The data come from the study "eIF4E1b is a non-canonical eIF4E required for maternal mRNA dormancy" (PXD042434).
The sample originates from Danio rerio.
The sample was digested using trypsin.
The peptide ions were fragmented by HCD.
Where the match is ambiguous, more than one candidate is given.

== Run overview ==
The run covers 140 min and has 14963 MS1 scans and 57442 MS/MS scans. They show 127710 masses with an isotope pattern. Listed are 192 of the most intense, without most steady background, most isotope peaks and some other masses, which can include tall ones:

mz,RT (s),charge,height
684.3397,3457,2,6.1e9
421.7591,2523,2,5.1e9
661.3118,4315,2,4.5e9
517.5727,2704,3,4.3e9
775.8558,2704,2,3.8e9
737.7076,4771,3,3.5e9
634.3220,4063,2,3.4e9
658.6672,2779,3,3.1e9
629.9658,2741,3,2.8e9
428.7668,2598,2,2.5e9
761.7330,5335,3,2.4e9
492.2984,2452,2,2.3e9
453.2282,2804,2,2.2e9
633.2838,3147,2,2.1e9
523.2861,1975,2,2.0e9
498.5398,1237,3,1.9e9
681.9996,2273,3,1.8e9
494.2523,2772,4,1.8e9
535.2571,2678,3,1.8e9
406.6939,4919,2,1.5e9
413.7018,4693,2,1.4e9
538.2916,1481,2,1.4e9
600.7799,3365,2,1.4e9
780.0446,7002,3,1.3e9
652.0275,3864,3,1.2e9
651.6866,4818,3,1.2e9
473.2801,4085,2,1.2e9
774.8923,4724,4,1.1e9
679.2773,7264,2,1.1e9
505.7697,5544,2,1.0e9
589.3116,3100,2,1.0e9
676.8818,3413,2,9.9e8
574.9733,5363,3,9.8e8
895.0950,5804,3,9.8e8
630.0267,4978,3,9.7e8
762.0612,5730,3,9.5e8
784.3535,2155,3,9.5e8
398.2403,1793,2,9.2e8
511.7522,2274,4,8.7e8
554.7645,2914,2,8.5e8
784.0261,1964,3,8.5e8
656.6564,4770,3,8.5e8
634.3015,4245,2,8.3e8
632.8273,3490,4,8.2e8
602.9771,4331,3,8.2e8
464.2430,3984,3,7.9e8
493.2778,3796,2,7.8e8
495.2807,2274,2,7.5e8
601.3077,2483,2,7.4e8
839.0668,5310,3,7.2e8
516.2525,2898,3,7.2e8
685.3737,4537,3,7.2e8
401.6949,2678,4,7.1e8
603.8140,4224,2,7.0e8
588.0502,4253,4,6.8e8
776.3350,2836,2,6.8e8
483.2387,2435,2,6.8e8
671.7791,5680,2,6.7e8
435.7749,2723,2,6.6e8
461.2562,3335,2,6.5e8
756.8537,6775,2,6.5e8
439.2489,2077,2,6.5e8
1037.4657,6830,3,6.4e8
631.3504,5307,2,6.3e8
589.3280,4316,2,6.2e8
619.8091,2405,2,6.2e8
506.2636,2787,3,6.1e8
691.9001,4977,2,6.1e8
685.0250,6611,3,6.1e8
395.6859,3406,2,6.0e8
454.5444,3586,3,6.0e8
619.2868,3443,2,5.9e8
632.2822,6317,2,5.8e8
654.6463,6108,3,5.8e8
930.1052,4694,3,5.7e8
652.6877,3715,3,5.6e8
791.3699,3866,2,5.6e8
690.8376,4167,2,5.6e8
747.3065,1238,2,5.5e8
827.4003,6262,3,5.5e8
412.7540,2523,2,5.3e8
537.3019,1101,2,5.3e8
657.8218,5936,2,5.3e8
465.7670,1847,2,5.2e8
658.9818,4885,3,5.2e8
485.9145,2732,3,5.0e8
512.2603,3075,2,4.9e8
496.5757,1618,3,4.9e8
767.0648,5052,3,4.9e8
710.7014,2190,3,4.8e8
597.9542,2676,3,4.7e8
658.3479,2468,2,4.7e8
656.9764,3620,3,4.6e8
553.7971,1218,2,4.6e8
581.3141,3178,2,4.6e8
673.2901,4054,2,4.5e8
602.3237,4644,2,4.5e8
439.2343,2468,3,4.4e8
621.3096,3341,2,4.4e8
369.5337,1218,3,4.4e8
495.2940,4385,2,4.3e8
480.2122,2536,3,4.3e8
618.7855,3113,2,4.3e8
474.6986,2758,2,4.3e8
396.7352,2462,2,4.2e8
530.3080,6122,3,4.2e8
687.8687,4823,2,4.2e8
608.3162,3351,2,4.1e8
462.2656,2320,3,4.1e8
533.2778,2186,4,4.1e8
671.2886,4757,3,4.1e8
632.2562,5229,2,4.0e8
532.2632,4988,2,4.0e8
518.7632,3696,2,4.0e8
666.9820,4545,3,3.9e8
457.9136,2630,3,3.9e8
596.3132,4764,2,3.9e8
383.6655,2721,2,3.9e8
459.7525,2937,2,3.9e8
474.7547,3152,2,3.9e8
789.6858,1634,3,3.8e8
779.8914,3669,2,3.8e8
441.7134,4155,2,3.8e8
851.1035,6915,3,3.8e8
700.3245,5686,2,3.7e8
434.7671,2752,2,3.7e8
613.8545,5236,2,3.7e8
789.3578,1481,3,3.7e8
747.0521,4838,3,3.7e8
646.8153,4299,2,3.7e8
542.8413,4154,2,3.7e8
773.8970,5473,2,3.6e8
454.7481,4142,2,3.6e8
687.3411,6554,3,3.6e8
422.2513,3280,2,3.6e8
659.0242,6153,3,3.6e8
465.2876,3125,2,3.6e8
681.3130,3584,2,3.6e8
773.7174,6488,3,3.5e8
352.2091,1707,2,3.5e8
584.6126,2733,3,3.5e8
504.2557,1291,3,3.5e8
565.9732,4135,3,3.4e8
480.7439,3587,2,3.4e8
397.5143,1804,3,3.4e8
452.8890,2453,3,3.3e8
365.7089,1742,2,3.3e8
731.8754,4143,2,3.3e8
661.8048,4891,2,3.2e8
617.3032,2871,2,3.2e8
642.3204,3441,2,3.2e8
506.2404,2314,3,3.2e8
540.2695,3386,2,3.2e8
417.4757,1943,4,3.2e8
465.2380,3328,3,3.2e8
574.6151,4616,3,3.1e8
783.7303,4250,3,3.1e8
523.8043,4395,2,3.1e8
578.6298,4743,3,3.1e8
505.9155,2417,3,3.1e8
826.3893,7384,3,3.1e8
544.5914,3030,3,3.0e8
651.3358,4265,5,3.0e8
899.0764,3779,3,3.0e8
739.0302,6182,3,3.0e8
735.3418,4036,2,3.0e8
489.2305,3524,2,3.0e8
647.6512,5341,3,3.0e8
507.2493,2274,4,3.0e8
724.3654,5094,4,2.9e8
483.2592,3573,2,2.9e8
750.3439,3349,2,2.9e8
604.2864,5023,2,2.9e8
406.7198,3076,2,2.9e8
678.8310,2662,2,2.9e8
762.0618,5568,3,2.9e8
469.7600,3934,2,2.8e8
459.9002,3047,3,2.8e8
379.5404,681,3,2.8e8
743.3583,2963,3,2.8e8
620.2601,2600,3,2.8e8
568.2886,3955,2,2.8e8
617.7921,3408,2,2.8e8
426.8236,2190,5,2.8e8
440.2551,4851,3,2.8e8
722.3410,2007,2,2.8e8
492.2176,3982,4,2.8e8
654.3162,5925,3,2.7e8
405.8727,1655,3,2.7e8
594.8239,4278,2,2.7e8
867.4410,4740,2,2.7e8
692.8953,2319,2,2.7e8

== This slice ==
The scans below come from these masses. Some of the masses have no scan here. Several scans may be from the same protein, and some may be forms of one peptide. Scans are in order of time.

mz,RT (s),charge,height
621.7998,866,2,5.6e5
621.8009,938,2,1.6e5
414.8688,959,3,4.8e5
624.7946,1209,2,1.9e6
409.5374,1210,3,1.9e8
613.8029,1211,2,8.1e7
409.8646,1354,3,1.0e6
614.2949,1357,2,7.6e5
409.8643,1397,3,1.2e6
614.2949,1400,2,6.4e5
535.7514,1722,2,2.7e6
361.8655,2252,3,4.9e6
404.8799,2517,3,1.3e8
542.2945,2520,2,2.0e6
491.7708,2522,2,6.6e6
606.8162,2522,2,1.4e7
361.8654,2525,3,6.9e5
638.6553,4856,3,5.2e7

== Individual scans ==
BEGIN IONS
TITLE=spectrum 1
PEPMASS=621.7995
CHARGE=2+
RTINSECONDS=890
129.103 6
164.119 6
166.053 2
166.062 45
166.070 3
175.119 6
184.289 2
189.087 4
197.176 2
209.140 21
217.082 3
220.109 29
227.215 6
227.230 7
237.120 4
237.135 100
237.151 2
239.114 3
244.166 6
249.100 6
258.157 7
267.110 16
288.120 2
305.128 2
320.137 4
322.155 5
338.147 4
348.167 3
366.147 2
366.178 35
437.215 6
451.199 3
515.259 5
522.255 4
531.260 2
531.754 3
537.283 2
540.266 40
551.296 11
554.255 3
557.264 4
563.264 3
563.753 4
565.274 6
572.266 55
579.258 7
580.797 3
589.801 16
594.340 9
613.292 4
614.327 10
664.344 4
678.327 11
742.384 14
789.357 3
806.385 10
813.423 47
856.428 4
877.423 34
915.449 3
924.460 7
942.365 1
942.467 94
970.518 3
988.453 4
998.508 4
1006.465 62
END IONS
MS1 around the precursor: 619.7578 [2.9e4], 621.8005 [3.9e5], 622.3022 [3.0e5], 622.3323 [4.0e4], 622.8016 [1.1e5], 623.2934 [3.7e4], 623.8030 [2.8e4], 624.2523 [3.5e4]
Peak identities: 237.135 b2 | 942.467 y8-CH4SO | 1006.465 y8 | 572.266 y9^2 | 813.423 y7-CH4SO | 540.266 y9-CH4SO^2 | 366.178 b3 | 877.423 y7 | 209.140 a2 | 589.801 precursor-CH4SO^2 | 267.110 internal HE | 742.384 y6-CH4SO | 678.327 y5 | 806.385 y6 | 614.327 y5-CH4SO | 579.258 y4 | 258.157 y2-CH4SO | 565.274 b5 | 175.119 y1 | 249.100 internal HE-H2O | 437.215 b4 | 322.155 y2 | 515.259 y4-CH4SO | 988.453 y8-H2O | 338.147 internal HEA | 320.137 internal HEA-H2O | 664.344 b6 | 563.753 y9-NH3^2 | 613.292 precursor-NH3^2 | 239.114 internal HE-CO | 451.199 y3 | 348.167 b3-H2O | 563.264 y9-H2O^2 | 789.357 y6-NH3 | 537.283 a5 | 305.128 y2-NH3
Top candidate: VHEAQVQEM(+15.99)R (prob. 99%)
From: Myosin-11a isoform X1 (myh11a, A0A8M9QFE6)

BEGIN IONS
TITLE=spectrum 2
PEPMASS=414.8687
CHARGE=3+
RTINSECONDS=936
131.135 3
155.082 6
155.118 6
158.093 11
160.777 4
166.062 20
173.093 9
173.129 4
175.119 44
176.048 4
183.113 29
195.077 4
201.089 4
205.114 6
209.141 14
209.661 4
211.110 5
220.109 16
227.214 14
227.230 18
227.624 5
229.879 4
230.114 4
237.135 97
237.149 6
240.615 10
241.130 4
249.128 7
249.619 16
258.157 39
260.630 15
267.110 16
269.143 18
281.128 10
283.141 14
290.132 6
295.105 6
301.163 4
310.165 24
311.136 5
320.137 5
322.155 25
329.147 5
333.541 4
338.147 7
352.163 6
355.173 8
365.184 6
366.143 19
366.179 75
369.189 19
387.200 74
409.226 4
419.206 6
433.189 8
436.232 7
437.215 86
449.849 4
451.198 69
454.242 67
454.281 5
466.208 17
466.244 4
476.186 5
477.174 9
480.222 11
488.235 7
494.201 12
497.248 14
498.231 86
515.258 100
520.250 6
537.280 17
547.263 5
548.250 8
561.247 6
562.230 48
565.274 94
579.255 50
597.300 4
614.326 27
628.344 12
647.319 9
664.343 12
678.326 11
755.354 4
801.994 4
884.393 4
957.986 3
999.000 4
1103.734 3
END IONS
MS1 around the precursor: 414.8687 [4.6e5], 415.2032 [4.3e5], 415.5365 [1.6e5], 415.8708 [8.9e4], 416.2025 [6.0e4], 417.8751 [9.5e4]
Same neutral mass as scan 1, in a different charge state. Shared peaks include scan 1's b4, b5, b6, y1, y2, y3, y4 and y5.
Peak identities: 515.258 y4-CH4SO | 237.135 b2 | 565.274 b5 | 437.215 b4 | 366.179 b3 | 387.200 y3-CH4SO | 451.198 y3 | 579.255 y4 | 562.230 y4-NH3 | 175.119 y1 | 258.157 y2-CH4SO | 614.326 y5-CH4SO | 322.155 y2 | 537.280 a5 | 466.208 internal HEAQ | 267.110 internal HE | 283.141 b5^2 | 209.141 a2 | 664.343 b6 | 158.093 y1-NH3 | 678.326 y5 | 281.128 y4-H2O^2 | 647.319 b6-NH3 | 173.093 internal EA-CO | 548.250 b5-NH3 | 433.189 y3-H2O | 338.147 internal HEA | 561.247 y4-H2O | 419.206 b4-H2O | 290.132 y4^2 | 329.147 internal EAQ | 547.263 b5-H2O | 320.137 internal HEA-H2O | 311.136 internal EAQ-H2O | 201.089 internal EA
Top candidate: VHEAQVQEM(+15.99)R (prob. 99%)
From: Myosin-11a isoform X1 (myh11a, A0A8M9QFE6)

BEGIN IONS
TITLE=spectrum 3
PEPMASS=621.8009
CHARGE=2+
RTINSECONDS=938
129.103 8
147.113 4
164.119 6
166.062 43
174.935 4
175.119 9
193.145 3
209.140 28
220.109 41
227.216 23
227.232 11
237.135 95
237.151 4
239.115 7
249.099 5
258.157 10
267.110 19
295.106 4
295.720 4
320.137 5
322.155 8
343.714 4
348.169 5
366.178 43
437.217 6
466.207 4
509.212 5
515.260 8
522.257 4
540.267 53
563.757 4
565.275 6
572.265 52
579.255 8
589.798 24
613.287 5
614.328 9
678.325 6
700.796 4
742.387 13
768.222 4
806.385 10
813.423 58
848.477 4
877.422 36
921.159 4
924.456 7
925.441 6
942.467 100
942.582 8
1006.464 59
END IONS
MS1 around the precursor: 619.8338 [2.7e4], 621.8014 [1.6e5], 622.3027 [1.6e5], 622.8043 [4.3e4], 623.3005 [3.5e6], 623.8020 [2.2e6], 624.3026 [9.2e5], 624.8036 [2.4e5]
Same precursor as scan 1. Shared peaks include that scan's y1, y2, y4, y5, y6, y7, y8 and y9^2.
Peak identities: 942.467 y8-CH4SO | 237.135 b2 | 1006.464 y8 | 813.423 y7-CH4SO | 540.267 y9-CH4SO^2 | 572.265 y9^2 | 366.178 b3 | 877.422 y7 | 209.140 a2 | 589.798 precursor-CH4SO^2 | 267.110 internal HE | 742.387 y6-CH4SO | 806.385 y6 | 258.157 y2-CH4SO | 614.328 y5-CH4SO | 175.119 y1 | 515.260 y4-CH4SO | 322.155 y2 | 579.255 y4 | 239.115 internal HE-CO | 678.325 y5 | 565.275 b5 | 437.217 b4 | 348.169 b3-H2O | 613.287 precursor-NH3^2 | 249.099 internal HE-H2O | 466.207 internal HEAQ | 563.757 y9-NH3^2
Top candidate: VHEAQVQEM(+15.99)R (prob. 99%)
From: Myosin-11a isoform X1 (myh11a, A0A8M9QFE6)

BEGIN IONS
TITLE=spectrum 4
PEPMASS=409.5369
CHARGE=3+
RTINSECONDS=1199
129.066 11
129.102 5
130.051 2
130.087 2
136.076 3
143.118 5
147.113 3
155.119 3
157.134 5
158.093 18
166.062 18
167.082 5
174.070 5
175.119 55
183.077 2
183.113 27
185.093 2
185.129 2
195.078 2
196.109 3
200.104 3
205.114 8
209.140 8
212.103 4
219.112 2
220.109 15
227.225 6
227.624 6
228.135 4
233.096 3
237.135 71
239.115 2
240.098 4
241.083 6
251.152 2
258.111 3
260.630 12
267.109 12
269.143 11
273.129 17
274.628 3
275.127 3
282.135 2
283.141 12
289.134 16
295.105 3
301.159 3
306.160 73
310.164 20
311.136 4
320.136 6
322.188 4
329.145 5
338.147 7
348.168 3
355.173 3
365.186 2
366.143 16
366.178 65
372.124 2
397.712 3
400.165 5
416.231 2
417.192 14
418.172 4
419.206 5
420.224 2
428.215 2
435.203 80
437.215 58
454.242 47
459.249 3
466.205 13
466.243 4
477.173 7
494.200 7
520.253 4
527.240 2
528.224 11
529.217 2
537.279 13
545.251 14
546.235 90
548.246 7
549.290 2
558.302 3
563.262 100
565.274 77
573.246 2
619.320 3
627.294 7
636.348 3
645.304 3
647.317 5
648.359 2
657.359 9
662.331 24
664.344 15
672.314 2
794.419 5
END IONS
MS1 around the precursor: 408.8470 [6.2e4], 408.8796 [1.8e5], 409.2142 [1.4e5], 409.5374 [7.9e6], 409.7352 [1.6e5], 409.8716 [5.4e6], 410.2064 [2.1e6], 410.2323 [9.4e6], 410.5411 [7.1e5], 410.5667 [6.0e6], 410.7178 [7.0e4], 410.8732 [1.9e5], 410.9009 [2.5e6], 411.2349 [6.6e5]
Compared with scan 2, this peptide measures about 16.00 Da lighter. Recurring here: scan 2's b2, b3, b4, b5, b5^2, b6 and y1. Shifted by that mass, divided by the ion's charge: scan 2's y2 to 306.160, y3 to 435.203, y4 to 563.262, y4^2 to 282.135, y5 to 662.331.
Peak identities: 563.262 y4 | 546.235 y4-NH3 | 435.203 y3 | 565.274 b5 | 306.160 y2 | 237.135 b2 | 366.178 b3 | 437.215 b4 | 175.119 y1 | 662.331 y5 | 158.093 y1-NH3 | 273.129 y4-H2O^2 | 289.134 y2-NH3 | 664.344 b6 | 417.192 y3-H2O | 545.251 y4-H2O | 466.205 internal HEAQ | 537.279 a5 | 283.141 b5^2 | 267.109 internal HE | 209.140 a2 | 548.246 b5-NH3 | 338.147 internal HEA | 320.136 internal HEA-H2O | 329.145 internal EAQ | 647.317 b6-NH3 | 419.206 b4-H2O | 311.136 internal EAQ-H2O | 240.098 internal QE-H2O | 228.135 internal QV | 418.172 y3-NH3 | 258.111 internal QE | 348.168 b3-H2O | 636.348 a6 | 200.104 internal AQ | 274.628 b5-NH3^2 | 645.304 y5-NH3 | 282.135 y4^2 | 428.215 internal EAQV | 219.112 b4^2 | 239.115 internal HE-CO
Top candidate: VHEAQVQEMR (prob. 99%)
From: Myosin-11a isoform X1 (myh11a, A0A8M9QFE6)

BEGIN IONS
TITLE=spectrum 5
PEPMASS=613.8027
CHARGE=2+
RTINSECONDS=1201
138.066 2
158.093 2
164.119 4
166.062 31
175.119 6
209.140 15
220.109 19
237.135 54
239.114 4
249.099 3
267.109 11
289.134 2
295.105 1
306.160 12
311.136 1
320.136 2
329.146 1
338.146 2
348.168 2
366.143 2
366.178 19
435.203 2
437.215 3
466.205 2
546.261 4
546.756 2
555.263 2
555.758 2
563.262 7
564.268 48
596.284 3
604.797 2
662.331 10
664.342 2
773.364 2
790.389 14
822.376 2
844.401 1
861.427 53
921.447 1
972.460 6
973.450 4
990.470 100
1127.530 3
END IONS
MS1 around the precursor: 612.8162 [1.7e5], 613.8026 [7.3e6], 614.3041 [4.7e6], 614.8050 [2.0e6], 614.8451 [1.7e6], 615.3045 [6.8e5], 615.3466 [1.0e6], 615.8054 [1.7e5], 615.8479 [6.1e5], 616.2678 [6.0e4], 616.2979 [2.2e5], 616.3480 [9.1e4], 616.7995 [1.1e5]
Same neutral mass as scan 4, in a different charge state and at about the same time. Recurring here: that scan's b3, b4, b6, y1, y2, y3, y4 and y5.
Peak identities: 990.470 y8 | 237.135 b2 | 861.427 y7 | 564.268 y9^2 | 366.178 b3 | 209.140 a2 | 790.389 y6 | 306.160 y2 | 267.109 internal HE | 662.331 y5 | 563.262 y4 | 175.119 y1 | 972.460 y8-H2O | 239.114 internal HE-CO | 973.450 y8-NH3 | 437.215 b4 | 249.099 internal HE-H2O | 1127.530 y9 | 435.203 y3 | 320.136 internal HEA-H2O | 555.758 y9-NH3^2 | 604.797 precursor-H2O^2 | 773.364 y6-NH3 | 348.168 b3-H2O | 466.205 internal HEAQ | 338.146 internal HEA | 289.134 y2-NH3 | 555.263 y9-H2O^2 | 158.093 y1-NH3 | 664.342 b6 | 844.401 y7-NH3 | 329.146 internal EAQ | 921.447 b8 | 311.136 internal EAQ-H2O
Top candidate: VHEAQVQEMR (prob. 99%)
From: Myosin-11a isoform X1 (myh11a, A0A8M9QFE6)

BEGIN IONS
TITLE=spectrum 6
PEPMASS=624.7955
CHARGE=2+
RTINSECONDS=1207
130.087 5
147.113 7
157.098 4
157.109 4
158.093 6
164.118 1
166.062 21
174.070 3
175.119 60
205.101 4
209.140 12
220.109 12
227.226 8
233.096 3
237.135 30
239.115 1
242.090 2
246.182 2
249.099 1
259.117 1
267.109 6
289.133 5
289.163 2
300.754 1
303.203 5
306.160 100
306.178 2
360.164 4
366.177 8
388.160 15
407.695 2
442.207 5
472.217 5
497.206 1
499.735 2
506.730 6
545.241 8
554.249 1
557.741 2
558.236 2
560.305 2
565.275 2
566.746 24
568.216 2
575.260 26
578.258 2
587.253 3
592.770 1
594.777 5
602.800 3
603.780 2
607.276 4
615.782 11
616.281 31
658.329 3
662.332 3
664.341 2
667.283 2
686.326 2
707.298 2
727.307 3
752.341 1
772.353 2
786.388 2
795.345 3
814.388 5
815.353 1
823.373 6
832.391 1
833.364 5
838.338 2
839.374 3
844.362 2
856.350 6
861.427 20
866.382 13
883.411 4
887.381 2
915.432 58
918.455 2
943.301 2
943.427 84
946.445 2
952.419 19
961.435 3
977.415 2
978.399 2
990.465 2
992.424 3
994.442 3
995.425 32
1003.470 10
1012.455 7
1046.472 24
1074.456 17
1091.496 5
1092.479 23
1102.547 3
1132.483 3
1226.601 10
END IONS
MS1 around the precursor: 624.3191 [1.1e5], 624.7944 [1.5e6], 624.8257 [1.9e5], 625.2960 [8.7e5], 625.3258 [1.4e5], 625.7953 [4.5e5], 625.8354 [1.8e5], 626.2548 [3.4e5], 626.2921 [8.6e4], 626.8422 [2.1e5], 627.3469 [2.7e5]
Compared with scan 5, this peptide measures about 21.99 Da heavier. Shared peaks include that scan's b2, y1, y2, y5 and y7. Shifted by that mass, divided by the ion's charge: that scan's b3 to 388.160, b6 to 686.326, b8 to 943.427, y8 to 1012.455, y9^2 to 575.260.
Peak identities: 306.160 y2 | 943.427 b8 | 175.119 y1 | 915.432 a8 | 995.425 y8-NH3 | 616.281 precursor-NH3^2 | 237.135 b2 | 575.260 y9^2 | 566.746 y9-NH3^2 | 861.427 y7 | 388.160 b3 | 209.140 a2 | 1012.455 y8 | 158.093 y1-NH3 | 506.730 y8^2 | 814.388 b7 | 472.217 b8^2 | 289.133 y2-NH3 | 157.109 y1-H2O | 360.164 a3 | 1132.483 y9-NH3 | 658.329 a6 | 994.442 y8-H2O | 587.253 b5 | 662.332 y5 | 786.388 a7 | 686.326 b6 | 407.695 b7^2
Top candidate: VHEAQVQEMR, carrying a sodium ion in place of a proton (+21.982 Da) at an undetermined site (prob. 90%)
From: Myosin-11a isoform X1 (myh11a, A0A8M9QFE6)

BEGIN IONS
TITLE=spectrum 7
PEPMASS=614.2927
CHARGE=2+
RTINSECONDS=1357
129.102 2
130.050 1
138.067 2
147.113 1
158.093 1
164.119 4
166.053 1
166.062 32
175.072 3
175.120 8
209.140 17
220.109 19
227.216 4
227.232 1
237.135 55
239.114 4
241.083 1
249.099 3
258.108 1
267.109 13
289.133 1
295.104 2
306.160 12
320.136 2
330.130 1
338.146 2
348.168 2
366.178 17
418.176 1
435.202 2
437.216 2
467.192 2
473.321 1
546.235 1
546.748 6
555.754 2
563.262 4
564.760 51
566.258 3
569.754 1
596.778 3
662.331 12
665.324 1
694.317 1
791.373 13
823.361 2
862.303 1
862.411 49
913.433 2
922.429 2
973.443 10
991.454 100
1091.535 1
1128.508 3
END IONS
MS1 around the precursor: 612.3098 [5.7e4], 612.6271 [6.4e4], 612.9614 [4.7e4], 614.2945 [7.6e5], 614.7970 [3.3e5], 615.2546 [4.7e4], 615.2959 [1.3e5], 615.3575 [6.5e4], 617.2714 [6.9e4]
Compared with scan 5, the neutral mass is about 0.98 Da heavier. The peaks in common include that scan's b2, b3, b4, y1, y2, y3, y4 and y5. Moved by the same mass: scan 5's b6 to 665.324, b8 to 922.429, y6 to 791.373, y7 to 862.411, y8 to 991.454.
Peak identities: 991.454 y8 | 237.135 b2 | 564.760 y9^2 | 862.411 y7 | 209.140 a2 | 366.178 b3 | 267.109 internal HE | 791.373 y6 | 306.160 y2 | 662.331 y5 | 973.443 y8-H2O | 175.120 y1 | 563.262 y4 | 239.114 internal HE-CO | 1128.508 y9 | 566.258 b5 | 249.099 internal HE-H2O | 320.136 internal HEA-H2O | 348.168 b3-H2O | 467.192 internal HEAQ(+0.98) | 437.216 b4 | 435.202 y3 | 338.146 internal HEA | 922.429 b8 | 555.754 y9-H2O^2 | 158.093 y1-NH3 | 418.176 y3-NH3 | 258.108 internal QE | 546.235 y4-NH3 | 289.133 y2-NH3 | 665.324 b6 | 330.130 internal EAQ(+0.98)
Top candidate: VHEAQ(+0.98)VQEMR (prob. 99%)
From: Myosin-11a isoform X1 (myh11a, A0A8M9QFE6)

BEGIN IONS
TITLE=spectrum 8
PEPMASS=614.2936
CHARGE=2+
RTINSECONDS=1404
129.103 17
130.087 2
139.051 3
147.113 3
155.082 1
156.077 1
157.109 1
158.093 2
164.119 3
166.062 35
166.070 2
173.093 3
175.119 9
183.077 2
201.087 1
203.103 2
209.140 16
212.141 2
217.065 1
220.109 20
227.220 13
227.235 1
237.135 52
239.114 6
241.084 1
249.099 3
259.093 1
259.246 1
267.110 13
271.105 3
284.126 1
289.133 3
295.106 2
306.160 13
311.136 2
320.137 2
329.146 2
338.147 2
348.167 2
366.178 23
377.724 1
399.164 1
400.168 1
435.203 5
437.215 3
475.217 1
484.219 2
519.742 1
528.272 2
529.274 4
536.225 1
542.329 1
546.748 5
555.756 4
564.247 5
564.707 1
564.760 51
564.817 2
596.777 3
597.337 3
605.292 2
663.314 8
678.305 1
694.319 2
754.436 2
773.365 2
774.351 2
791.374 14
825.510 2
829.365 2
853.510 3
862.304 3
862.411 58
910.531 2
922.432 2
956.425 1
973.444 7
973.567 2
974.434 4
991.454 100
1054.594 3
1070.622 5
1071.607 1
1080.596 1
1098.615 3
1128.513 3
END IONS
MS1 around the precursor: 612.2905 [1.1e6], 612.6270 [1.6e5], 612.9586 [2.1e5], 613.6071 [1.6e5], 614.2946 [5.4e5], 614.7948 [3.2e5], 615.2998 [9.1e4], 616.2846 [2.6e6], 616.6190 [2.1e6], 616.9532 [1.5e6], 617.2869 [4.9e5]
The same precursor as scan 7. A modification may sit on another residue here, which would move the fragments between the two sites. Recurring here: scan 7's y1, y2, y3, y6, y7, y8, y9 and y9^2.
Peak identities: 991.454 y8 | 862.411 y7 | 237.135 b2 | 564.760 y9^2 | 366.178 b3 | 209.140 a2 | 791.374 y6 | 267.110 internal HE | 306.160 y2 | 175.119 y1 | 663.314 y5 | 973.444 y8-H2O | 239.114 internal HE-CO | 564.247 y4 | 435.203 y3 | 555.756 y9-H2O^2 | 974.434 y8-NH3 | 289.133 y2-NH3 | 249.099 internal HE-H2O | 173.093 internal EA-CO | 1128.513 y9 | 437.215 b4 | 311.136 internal EAQ-H2O | 348.167 b3-H2O | 774.351 y6-NH3 | 338.147 internal HEA | 605.292 precursor-H2O^2 | 773.365 y6-H2O | 329.146 internal EAQ | 320.137 internal HEA-H2O | 183.077 internal EA-H2O | 922.432 b8 | 158.093 y1-NH3 | 201.087 internal EA | 259.093 internal Q(+0.98)E | 241.084 internal Q(+0.98)E-H2O | 157.109 y1-H2O
Top candidate: VHEAQVQ(+0.98)EMR (prob. 99%)
From: Myosin-11a isoform X1 (myh11a, A0A8M9QFE6)

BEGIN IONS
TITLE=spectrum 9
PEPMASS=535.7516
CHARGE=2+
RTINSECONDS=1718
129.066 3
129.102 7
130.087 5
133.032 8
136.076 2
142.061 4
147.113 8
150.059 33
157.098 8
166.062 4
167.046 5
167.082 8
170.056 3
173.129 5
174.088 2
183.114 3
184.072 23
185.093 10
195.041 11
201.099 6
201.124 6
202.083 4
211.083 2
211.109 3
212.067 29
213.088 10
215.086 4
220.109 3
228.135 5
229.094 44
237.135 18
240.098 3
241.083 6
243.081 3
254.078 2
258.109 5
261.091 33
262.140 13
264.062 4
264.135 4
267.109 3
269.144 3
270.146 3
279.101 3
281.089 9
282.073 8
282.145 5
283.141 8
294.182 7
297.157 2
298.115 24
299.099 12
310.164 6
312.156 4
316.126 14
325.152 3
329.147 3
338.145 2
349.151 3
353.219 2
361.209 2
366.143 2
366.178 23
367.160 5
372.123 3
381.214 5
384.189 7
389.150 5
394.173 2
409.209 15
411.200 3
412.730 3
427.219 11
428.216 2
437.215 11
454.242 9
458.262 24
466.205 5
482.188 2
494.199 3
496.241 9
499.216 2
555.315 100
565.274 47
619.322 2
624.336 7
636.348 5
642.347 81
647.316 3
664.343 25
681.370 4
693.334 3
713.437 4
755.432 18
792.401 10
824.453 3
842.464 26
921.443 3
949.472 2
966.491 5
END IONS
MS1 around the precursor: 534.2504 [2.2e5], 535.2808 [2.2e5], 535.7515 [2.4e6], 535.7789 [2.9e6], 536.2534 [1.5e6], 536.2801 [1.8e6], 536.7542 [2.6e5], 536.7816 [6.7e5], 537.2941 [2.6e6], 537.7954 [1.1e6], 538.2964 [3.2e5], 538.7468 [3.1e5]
Against scan 4, this peptide measures about 156.10 Da lighter. Shared peaks include scan 4's b2, b3, b4, b5, b5^2 and b6. Moved by the same mass: scan 4's y2 to 150.059 (y1 here), y3 to 279.101 (y2 here).
Peak identities: 565.274 b5 | 261.091 y2-H2O | 150.059 y1 | 664.343 b6 | 366.178 b3 | 237.135 b2 | 437.215 b4 | 792.401 b7 | 283.141 b5^2 | 636.348 a6 | 466.205 internal HEAQ | 389.150 y3-H2O | 921.443 b8 | 279.101 y2 | 647.316 b6-NH3 | 329.147 internal EAQ | 428.216 internal EAQV | 338.145 internal HEA
Top candidate: VHEAQVQEM (prob. 99%)
From: Myosin-11a isoform X1 (myh11a, A0A8M9QFE6)

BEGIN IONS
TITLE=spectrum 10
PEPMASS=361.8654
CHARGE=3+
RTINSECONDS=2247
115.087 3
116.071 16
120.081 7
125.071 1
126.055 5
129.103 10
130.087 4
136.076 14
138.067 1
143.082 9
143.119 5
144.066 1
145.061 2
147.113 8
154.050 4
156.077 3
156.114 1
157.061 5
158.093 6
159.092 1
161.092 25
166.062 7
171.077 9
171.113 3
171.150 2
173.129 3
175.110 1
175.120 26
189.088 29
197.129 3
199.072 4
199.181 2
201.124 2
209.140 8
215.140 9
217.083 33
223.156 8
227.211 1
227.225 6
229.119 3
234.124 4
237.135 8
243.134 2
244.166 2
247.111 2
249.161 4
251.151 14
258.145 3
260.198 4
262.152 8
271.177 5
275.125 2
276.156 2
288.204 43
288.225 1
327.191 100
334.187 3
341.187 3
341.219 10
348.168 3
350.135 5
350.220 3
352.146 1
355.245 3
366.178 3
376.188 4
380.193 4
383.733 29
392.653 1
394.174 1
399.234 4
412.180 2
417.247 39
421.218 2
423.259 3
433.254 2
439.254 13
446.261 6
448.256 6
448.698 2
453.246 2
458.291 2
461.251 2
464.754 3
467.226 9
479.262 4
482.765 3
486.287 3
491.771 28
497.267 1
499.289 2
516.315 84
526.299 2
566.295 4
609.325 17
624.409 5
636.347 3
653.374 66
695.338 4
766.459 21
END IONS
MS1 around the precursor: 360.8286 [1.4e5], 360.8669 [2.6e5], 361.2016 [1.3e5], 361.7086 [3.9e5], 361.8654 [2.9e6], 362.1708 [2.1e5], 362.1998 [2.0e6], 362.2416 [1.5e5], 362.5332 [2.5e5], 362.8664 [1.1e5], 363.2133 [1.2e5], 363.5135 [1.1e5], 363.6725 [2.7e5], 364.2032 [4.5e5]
Peak identities: 327.191 y5^2 | 516.315 y4 | 653.374 y5 | 288.204 y2 | 417.247 y3 | 217.083 internal SE | 189.088 b2 | 383.733 y6^2 | 491.771 y8^2 | 175.120 y1 | 161.092 a2 | 766.459 y6 | 251.151 internal LH | 439.254 y7-H2O^2 | 467.226 internal SELH | 215.140 internal EL-CO | 171.077 b2-H2O | 209.140 internal HV-CO | 237.135 internal HV | 223.156 internal LH-CO | 158.093 y1-NH3 | 448.256 y7^2 | 271.177 y2-NH3 | 399.234 y3-H2O | 380.193 internal ELH | 479.262 internal ELHV | 199.072 internal SE-H2O | 350.220 internal LHV | 482.765 y8-H2O^2 | 636.347 y5-NH3 | 229.119 internal VE | 366.178 internal HVE | 348.168 internal HVE-H2O | 201.124 internal VE-CO | 499.289 y4-NH3 | 243.134 internal EL
Top candidate: TSELHVELR (prob. 99%)
From: Myosin-11a isoform X1 (myh11a, A0A8M9QFE6)

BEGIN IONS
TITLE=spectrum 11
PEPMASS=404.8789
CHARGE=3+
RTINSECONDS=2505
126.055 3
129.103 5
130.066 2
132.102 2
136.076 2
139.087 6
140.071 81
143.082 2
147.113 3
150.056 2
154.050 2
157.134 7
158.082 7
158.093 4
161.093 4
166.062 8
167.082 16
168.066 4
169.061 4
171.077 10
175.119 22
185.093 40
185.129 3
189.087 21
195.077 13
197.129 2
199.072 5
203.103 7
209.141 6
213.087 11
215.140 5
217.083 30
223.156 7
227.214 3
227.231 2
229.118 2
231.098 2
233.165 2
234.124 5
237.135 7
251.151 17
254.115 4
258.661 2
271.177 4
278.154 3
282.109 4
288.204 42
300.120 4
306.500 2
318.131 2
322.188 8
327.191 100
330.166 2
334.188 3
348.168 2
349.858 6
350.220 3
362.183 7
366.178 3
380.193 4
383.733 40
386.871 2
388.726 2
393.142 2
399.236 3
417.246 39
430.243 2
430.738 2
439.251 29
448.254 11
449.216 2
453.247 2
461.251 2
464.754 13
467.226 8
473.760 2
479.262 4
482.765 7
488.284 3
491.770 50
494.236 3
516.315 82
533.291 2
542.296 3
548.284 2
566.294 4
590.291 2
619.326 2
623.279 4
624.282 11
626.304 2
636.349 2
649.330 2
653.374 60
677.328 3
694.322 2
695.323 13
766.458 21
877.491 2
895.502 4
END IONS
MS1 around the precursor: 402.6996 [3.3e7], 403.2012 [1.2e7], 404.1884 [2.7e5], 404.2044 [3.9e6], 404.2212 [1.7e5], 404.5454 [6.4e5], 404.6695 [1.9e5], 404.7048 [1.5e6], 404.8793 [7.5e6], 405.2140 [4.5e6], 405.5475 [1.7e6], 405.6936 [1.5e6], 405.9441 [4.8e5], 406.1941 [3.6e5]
Compared with scan 10, this peptide measures about 129.04 Da heavier. Shared peaks include scan 10's y3, y4, y5, y5^2, y6, y6^2, y7^2 and y8^2. Shifted by that mass: that scan's b2 to 318.131 (b3 here).
Peak identities: 327.191 y5^2 | 516.315 y4 | 653.374 y5 | 491.770 y8^2 | 288.204 y2 | 383.733 y6^2 | 417.246 y3 | 217.083 internal SE | 439.251 y7-H2O^2 | 175.119 y1 | 189.087 internal TS | 766.458 y6 | 251.151 internal LH | 448.254 y7^2 | 213.087 b2-H2O | 171.077 internal TS-H2O | 467.226 internal SELH | 482.765 y8-H2O^2 | 237.135 internal HV | 362.183 internal ELH-H2O | 203.103 a2 | 223.156 internal LH-CO | 209.141 internal HV-CO | 199.072 internal SE-H2O | 158.093 y1-NH3 | 161.093 internal TS-CO | 271.177 y2-NH3 | 300.120 b3-H2O | 479.262 internal ELHV | 380.193 internal ELH | 895.502 y7 | 542.296 y9^2 | 366.178 internal HVE | 399.236 y3-H2O | 350.220 internal LHV | 636.349 y5-NH3 | 348.168 internal HVE-H2O | 229.118 internal VE | 318.131 b3 | 533.291 y9-H2O^2 | 231.098 b2 | 258.661 y4^2 | 877.491 y7-H2O | 330.166 internal SEL
Top candidate: ETSELHVELR (prob. 99%)
From: Myosin-11a isoform X1 (myh11a, A0A8M9QFE6)

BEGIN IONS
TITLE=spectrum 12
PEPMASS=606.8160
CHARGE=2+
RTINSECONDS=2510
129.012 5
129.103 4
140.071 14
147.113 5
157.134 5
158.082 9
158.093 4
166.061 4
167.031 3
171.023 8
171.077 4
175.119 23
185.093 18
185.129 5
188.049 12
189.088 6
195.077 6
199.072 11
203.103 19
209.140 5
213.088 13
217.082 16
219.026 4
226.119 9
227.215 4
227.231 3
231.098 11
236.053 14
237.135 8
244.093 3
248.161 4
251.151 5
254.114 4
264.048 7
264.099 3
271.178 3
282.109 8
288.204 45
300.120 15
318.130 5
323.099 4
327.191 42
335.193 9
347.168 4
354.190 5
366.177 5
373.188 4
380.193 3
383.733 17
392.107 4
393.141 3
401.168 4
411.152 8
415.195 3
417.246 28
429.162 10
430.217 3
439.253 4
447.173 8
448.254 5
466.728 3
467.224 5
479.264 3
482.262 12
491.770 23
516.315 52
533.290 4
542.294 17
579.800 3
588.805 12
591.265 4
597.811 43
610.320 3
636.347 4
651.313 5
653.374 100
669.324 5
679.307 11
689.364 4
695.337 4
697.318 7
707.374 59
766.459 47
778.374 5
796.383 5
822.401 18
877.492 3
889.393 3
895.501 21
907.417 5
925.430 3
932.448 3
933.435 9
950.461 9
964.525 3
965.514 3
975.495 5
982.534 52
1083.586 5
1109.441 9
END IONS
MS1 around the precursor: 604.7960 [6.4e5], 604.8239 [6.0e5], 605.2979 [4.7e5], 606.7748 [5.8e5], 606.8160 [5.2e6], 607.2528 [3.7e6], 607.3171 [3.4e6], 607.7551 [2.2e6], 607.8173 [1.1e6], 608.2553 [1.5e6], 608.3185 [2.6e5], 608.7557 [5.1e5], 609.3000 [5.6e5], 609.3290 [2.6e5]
The same neutral mass as scan 11, in a different charge state and at about the same time. Recurring here: that scan's y5, y5^2, y6, y6^2, y7, y7^2, y8^2 and y9^2.
Peak identities: 653.374 y5 | 982.534 y8 | 516.315 y4 | 766.459 y6 | 288.204 y2 | 597.811 precursor-H2O^2 | 327.191 y5^2 | 417.246 y3 | 491.770 y8^2 | 175.119 y1 | 895.501 y7 | 203.103 a2 | 542.294 y9^2 | 383.733 y6^2 | 217.082 internal SE | 300.120 b3-H2O | 213.088 b2-H2O | 199.072 internal SE-H2O | 231.098 b2 | 679.307 b6-H2O | 429.162 b4-H2O | 237.135 internal HV | 447.173 b4 | 697.318 b6 | 189.088 internal TS | 907.417 b8-H2O | 251.151 internal LH | 448.254 y7^2 | 318.130 b3 | 467.224 internal SELH | 1083.586 y9 | 796.383 b7 | 209.140 internal HV-CO | 366.177 internal HVE | 778.374 b7-H2O | 669.324 a6 | 636.347 y5-NH3 | 439.253 y7-H2O^2 | 158.093 y1-NH3 | 533.290 y9-H2O^2 | 171.077 internal TS-H2O | 925.430 b8 | 479.264 internal ELHV | 965.514 y8-NH3 | 271.178 y2-NH3 | 964.525 y8-H2O | 380.193 internal ELH | 877.492 y7-H2O
Top candidate: ETSELHVELR (prob. 99%)
From: Myosin-11a isoform X1 (myh11a, A0A8M9QFE6)

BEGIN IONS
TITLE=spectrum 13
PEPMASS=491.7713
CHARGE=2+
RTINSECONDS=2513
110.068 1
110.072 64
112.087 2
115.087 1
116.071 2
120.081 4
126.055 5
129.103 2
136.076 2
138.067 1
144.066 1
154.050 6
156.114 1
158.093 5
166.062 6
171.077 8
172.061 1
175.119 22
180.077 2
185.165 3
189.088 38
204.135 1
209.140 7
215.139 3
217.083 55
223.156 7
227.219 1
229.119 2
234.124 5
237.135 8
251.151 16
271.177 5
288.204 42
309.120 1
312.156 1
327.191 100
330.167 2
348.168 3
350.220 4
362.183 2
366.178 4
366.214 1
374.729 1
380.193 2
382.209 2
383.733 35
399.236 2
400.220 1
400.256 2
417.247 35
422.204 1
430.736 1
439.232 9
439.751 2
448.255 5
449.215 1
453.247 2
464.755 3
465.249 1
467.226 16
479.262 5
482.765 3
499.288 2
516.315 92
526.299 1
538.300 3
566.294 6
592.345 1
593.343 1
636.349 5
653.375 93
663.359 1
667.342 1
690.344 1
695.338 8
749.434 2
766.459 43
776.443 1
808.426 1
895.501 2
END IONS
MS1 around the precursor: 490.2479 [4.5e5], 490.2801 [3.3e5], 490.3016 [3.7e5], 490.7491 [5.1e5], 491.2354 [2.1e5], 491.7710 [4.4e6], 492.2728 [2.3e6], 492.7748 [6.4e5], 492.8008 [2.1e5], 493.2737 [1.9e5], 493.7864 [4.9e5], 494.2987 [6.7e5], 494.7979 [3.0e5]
Against scan 10, the neutral mass is about 101.05 Da lighter. Shared peaks include that scan's y2, y3, y4, y5, y5^2, y6, y6^2 and y7^2.
Peak identities: 327.191 y5^2 | 653.375 y5 | 516.315 y4 | 110.072 Imm-H | 217.083 b2 | 766.459 y6 | 288.204 y2 | 189.088 a2 | 383.733 y6^2 | 417.247 y3 | 175.119 y1 | 251.151 internal LH | 467.226 b4 | 439.232 a4 | 237.135 internal HV | 695.338 b6 | 223.156 internal LH-CO | 209.140 internal HV-CO | 566.294 b5 | 271.177 y2-NH3 | 636.349 y5-NH3 | 158.093 y1-NH3 | 479.262 internal ELHV | 448.255 y7^2 | 350.220 internal LHV | 366.178 internal HVE | 538.300 a5 | 482.765 precursor-H2O^2 | 348.168 internal HVE-H2O | 895.501 y7 | 330.167 b3 | 112.087 Imm-R-NH3 | 499.288 y4-NH3 | 399.236 y3-H2O | 229.119 internal VE | 362.183 internal ELH-H2O | 380.193 internal ELH | 749.434 y6-NH3 | 312.156 b3-H2O | 374.729 y6-H2O^2 | 400.220 y3-NH3 | 449.215 b4-H2O | 808.426 b7 | 667.342 a6
Top candidate: SELHVELR (prob. 99%)
From: Myosin-11a isoform X1 (myh11a, A0A8M9QFE6)

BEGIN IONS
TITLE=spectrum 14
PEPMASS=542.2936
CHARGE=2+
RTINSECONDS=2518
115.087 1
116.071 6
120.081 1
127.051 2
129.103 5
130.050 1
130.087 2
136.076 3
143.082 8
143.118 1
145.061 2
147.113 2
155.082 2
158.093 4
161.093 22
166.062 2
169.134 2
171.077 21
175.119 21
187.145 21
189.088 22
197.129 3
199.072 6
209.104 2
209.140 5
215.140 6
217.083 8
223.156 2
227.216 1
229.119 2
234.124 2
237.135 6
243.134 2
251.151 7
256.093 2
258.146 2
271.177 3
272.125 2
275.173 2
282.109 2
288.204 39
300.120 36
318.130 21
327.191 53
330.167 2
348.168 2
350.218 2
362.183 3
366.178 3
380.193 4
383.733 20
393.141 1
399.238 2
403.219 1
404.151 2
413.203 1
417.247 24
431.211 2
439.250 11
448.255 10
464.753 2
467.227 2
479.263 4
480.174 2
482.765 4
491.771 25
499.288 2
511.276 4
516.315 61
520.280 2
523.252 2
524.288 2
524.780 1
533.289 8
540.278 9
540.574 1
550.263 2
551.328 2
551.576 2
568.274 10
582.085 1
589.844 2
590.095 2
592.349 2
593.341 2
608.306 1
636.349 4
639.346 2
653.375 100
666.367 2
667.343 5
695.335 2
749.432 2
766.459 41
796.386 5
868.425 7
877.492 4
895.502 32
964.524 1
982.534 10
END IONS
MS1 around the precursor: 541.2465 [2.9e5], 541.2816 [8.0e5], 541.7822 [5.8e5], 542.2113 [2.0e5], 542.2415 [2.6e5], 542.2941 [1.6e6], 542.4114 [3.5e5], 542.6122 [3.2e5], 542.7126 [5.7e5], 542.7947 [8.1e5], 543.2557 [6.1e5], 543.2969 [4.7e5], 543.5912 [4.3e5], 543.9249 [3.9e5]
The same neutral mass as scan 10, at another charge, but 5 min later. The peaks in common include that scan's y3, y4, y5, y5^2, y6, y6^2, y7^2 and y8^2.
Peak identities: 653.375 y5 | 516.315 y4 | 327.191 y5^2 | 766.459 y6 | 288.204 y2 | 300.120 b3-H2O | 895.502 y7 | 491.771 y8^2 | 417.247 y3 | 189.088 b2 | 161.093 a2 | 175.119 y1 | 318.130 b3 | 171.077 b2-H2O | 383.733 y6^2 | 439.250 y7-H2O^2 | 982.534 y8 | 568.274 b5 | 448.255 y7^2 | 540.278 a5 | 533.289 precursor-H2O^2 | 217.083 internal SE | 251.151 internal LH | 215.140 internal EL-CO | 237.135 internal HV | 199.072 internal SE-H2O | 667.343 b6 | 796.386 b7 | 209.140 internal HV-CO | 479.263 internal ELHV | 636.349 y5-NH3 | 158.093 y1-NH3 | 380.193 internal ELH | 482.765 y8-H2O^2 | 877.492 y7-H2O | 271.177 y2-NH3 | 366.178 internal HVE | 362.183 internal ELH-H2O | 467.227 internal SELH | 550.263 b5-H2O | 431.211 b4 | 350.218 internal LHV | 348.168 internal HVE-H2O | 223.156 internal LH-CO | 243.134 internal EL | 330.167 internal SEL | 229.119 internal VE | 399.238 y3-H2O | 639.346 a6 | 749.432 y6-NH3 | 499.288 y4-NH3 | 403.219 a4 | 413.203 b4-H2O | 964.524 y8-H2O
Top candidate: TSELHVELR (prob. 99%)
From: Myosin-11a isoform X1 (myh11a, A0A8M9QFE6)

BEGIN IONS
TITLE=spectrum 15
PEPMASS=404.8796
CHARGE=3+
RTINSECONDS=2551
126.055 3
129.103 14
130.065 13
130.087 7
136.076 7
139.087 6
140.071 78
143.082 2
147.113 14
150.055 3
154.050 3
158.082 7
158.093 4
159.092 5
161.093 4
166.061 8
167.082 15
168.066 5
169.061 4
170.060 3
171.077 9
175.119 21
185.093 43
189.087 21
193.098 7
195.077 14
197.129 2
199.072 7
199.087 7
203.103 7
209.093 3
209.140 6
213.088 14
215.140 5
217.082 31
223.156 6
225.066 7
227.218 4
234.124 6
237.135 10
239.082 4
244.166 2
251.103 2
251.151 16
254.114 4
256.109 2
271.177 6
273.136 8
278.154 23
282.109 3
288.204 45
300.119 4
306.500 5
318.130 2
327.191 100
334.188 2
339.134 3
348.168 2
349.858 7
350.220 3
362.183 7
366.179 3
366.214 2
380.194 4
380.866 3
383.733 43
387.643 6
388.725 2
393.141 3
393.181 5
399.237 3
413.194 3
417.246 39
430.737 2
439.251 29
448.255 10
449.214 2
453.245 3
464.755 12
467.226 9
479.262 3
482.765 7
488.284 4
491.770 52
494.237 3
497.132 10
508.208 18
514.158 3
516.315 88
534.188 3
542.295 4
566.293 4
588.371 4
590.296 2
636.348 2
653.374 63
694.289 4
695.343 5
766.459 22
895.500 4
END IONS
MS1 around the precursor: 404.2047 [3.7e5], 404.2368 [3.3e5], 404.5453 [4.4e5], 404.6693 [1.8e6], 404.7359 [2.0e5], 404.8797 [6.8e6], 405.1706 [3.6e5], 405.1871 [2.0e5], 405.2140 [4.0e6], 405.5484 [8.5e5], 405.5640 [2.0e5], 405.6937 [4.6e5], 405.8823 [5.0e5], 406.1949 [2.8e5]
The same neutral mass as scan 12, at another charge. Recurring here: scan 12's y5, y5^2, y6, y6^2, y7, y7^2, y8^2 and y9^2.
Peak identities: 327.191 y5^2 | 516.315 y4 | 653.374 y5 | 491.770 y8^2 | 288.204 y2 | 383.733 y6^2 | 417.246 y3 | 217.082 internal SE | 439.251 y7-H2O^2 | 766.459 y6 | 175.119 y1 | 189.087 internal TS | 251.151 internal LH | 213.088 b2-H2O | 237.135 internal HV | 448.255 y7^2 | 171.077 internal TS-H2O | 467.226 internal SELH | 482.765 y8-H2O^2 | 362.183 internal ELH-H2O | 199.072 internal SE-H2O | 203.103 a2 | 209.140 internal HV-CO | 223.156 internal LH-CO | 271.177 y2-NH3 | 158.093 y1-NH3 | 895.500 y7 | 161.093 internal TS-CO | 542.295 y9^2 | 380.194 internal ELH | 300.119 b3-H2O | 479.262 internal ELHV | 366.179 internal HVE | 350.220 internal LHV | 399.237 y3-H2O | 636.348 y5-NH3 | 348.168 internal HVE-H2O | 318.130 b3
Top candidate: ETSELHVELR (prob. 99%)
From: Myosin-11a isoform X1 (myh11a, A0A8M9QFE6)

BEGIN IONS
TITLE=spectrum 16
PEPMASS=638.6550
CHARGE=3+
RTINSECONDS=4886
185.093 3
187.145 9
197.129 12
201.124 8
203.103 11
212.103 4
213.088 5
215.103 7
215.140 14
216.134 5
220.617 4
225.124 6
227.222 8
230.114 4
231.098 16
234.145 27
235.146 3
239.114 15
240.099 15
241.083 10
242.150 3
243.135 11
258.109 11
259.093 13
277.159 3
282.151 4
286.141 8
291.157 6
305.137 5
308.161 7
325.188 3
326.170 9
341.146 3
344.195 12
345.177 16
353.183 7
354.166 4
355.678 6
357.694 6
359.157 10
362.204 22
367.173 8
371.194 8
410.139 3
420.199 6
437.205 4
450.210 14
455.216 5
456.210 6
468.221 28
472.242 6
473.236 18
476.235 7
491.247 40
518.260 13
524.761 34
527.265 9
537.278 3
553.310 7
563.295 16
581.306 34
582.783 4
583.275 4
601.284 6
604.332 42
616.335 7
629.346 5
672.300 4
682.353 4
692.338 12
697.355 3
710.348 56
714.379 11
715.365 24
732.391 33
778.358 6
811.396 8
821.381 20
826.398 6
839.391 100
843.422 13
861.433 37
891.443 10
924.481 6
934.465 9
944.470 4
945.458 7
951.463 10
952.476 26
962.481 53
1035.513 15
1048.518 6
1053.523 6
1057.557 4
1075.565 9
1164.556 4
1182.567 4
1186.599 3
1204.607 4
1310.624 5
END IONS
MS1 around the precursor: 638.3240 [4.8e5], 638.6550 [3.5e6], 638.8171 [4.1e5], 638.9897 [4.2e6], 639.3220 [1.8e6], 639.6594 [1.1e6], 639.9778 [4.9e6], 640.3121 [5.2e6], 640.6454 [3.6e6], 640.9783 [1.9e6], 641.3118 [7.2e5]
Peak identities: 839.391 b7 | 710.348 b6 | 962.481 y8 | 604.332 y5 | 491.247 y4 | 861.433 y7 | 581.306 b5 | 732.391 y6 | 468.221 b4 | 234.145 y2 | 952.476 b8 | 715.365 y6-NH3 | 362.204 y3 | 821.381 b7-H2O | 473.236 y4-H2O | 345.177 y3-NH3 | 563.295 b5-H2O | 231.098 internal TE | 240.099 internal EQ-H2O | 239.114 b2 | 1035.513 b9-H2O | 450.210 b4-H2O | 215.140 internal TL | 259.093 internal EE | 518.260 b9-H2O^2 | 843.422 y7-H2O | 692.338 b6-H2O | 197.129 internal TL-H2O | 344.195 y3-H2O | 243.135 internal LE | 203.103 internal TE-CO | 258.109 internal EQ | 714.379 y6-H2O | 359.157 internal TEQ | 241.083 internal EE-H2O | 1075.565 y9 | 187.145 internal TL-CO | 934.465 b8-H2O | 527.265 b9^2 | 371.194 internal EQL | 811.396 a7 | 367.173 b3 | 553.310 a5 | 353.183 internal EQL-H2O | 945.458 y8-NH3 | 420.199 b7^2 | 472.242 internal QTLE | 1053.523 b9 | 355.678 b6^2 | 357.694 y6-H2O^2 | 225.124 internal LE-H2O | 291.157 b5^2 | 924.481 a8 | 213.088 internal TE-H2O | 1310.624 b11 | 216.134 y2-H2O | 1204.607 y10 | 230.114 internal TQ | 282.151 b5-H2O^2 | 583.275 b10-NH3^2 | 212.103 internal TQ-H2O | 944.470 y8-H2O | 1164.556 b10-H2O | 1182.567 b10 | 1057.557 y9-H2O | 582.783 b10-H2O^2 | 682.353 a6 | 242.150 internal QL | 341.146 internal TEQ-H2O | 1186.599 y10-H2O
Top candidate: HTQTLEELTEQLEQSK (prob. 99%)
From: Myosin-11a isoform X1 (myh11a, A0A8M9QFE6)

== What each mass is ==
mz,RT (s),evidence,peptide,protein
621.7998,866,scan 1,VHEAQVQEM(+15.99)R,myh11a
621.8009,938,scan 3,VHEAQVQEM(+15.99)R,myh11a
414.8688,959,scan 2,VHEAQVQEM(+15.99)R,myh11a
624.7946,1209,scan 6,VHEAQVQEMR with a sodium ion in place of a proton (+21.982 Da) (unlocalised),myh11a
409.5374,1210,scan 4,VHEAQVQEMR,myh11a
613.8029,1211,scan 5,VHEAQVQEMR,myh11a
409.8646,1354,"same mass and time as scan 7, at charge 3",VHEAQ(+0.98)VQEMR,myh11a
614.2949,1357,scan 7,VHEAQ(+0.98)VQEMR,myh11a
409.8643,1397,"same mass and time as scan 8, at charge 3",VHEAQVQ(+0.98)EMR,myh11a
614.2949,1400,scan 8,VHEAQVQ(+0.98)EMR,myh11a
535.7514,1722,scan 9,VHEAQVQEM,myh11a
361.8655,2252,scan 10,TSELHVELR,myh11a
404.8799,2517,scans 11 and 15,ETSELHVELR,myh11a
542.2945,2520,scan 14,TSELHVELR,myh11a
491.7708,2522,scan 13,SELHVELR,myh11a
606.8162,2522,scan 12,ETSELHVELR,myh11a
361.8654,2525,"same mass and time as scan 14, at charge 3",TSELHVELR,myh11a
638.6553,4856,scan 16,HTQTLEELTEQLEQSK,myh11a

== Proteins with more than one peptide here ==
- Scans 1, 2, 3, 4, 5, 6, 7, 8, 9, 10, 11, 12, 13, 14, 15 and 16: 6 peptides of Myosin-11a isoform X1 (myh11a, A0A8M9QFE6). These scans cover residues 1196-1205, 1208-1223 and 1239-1248 of its 1983 residues.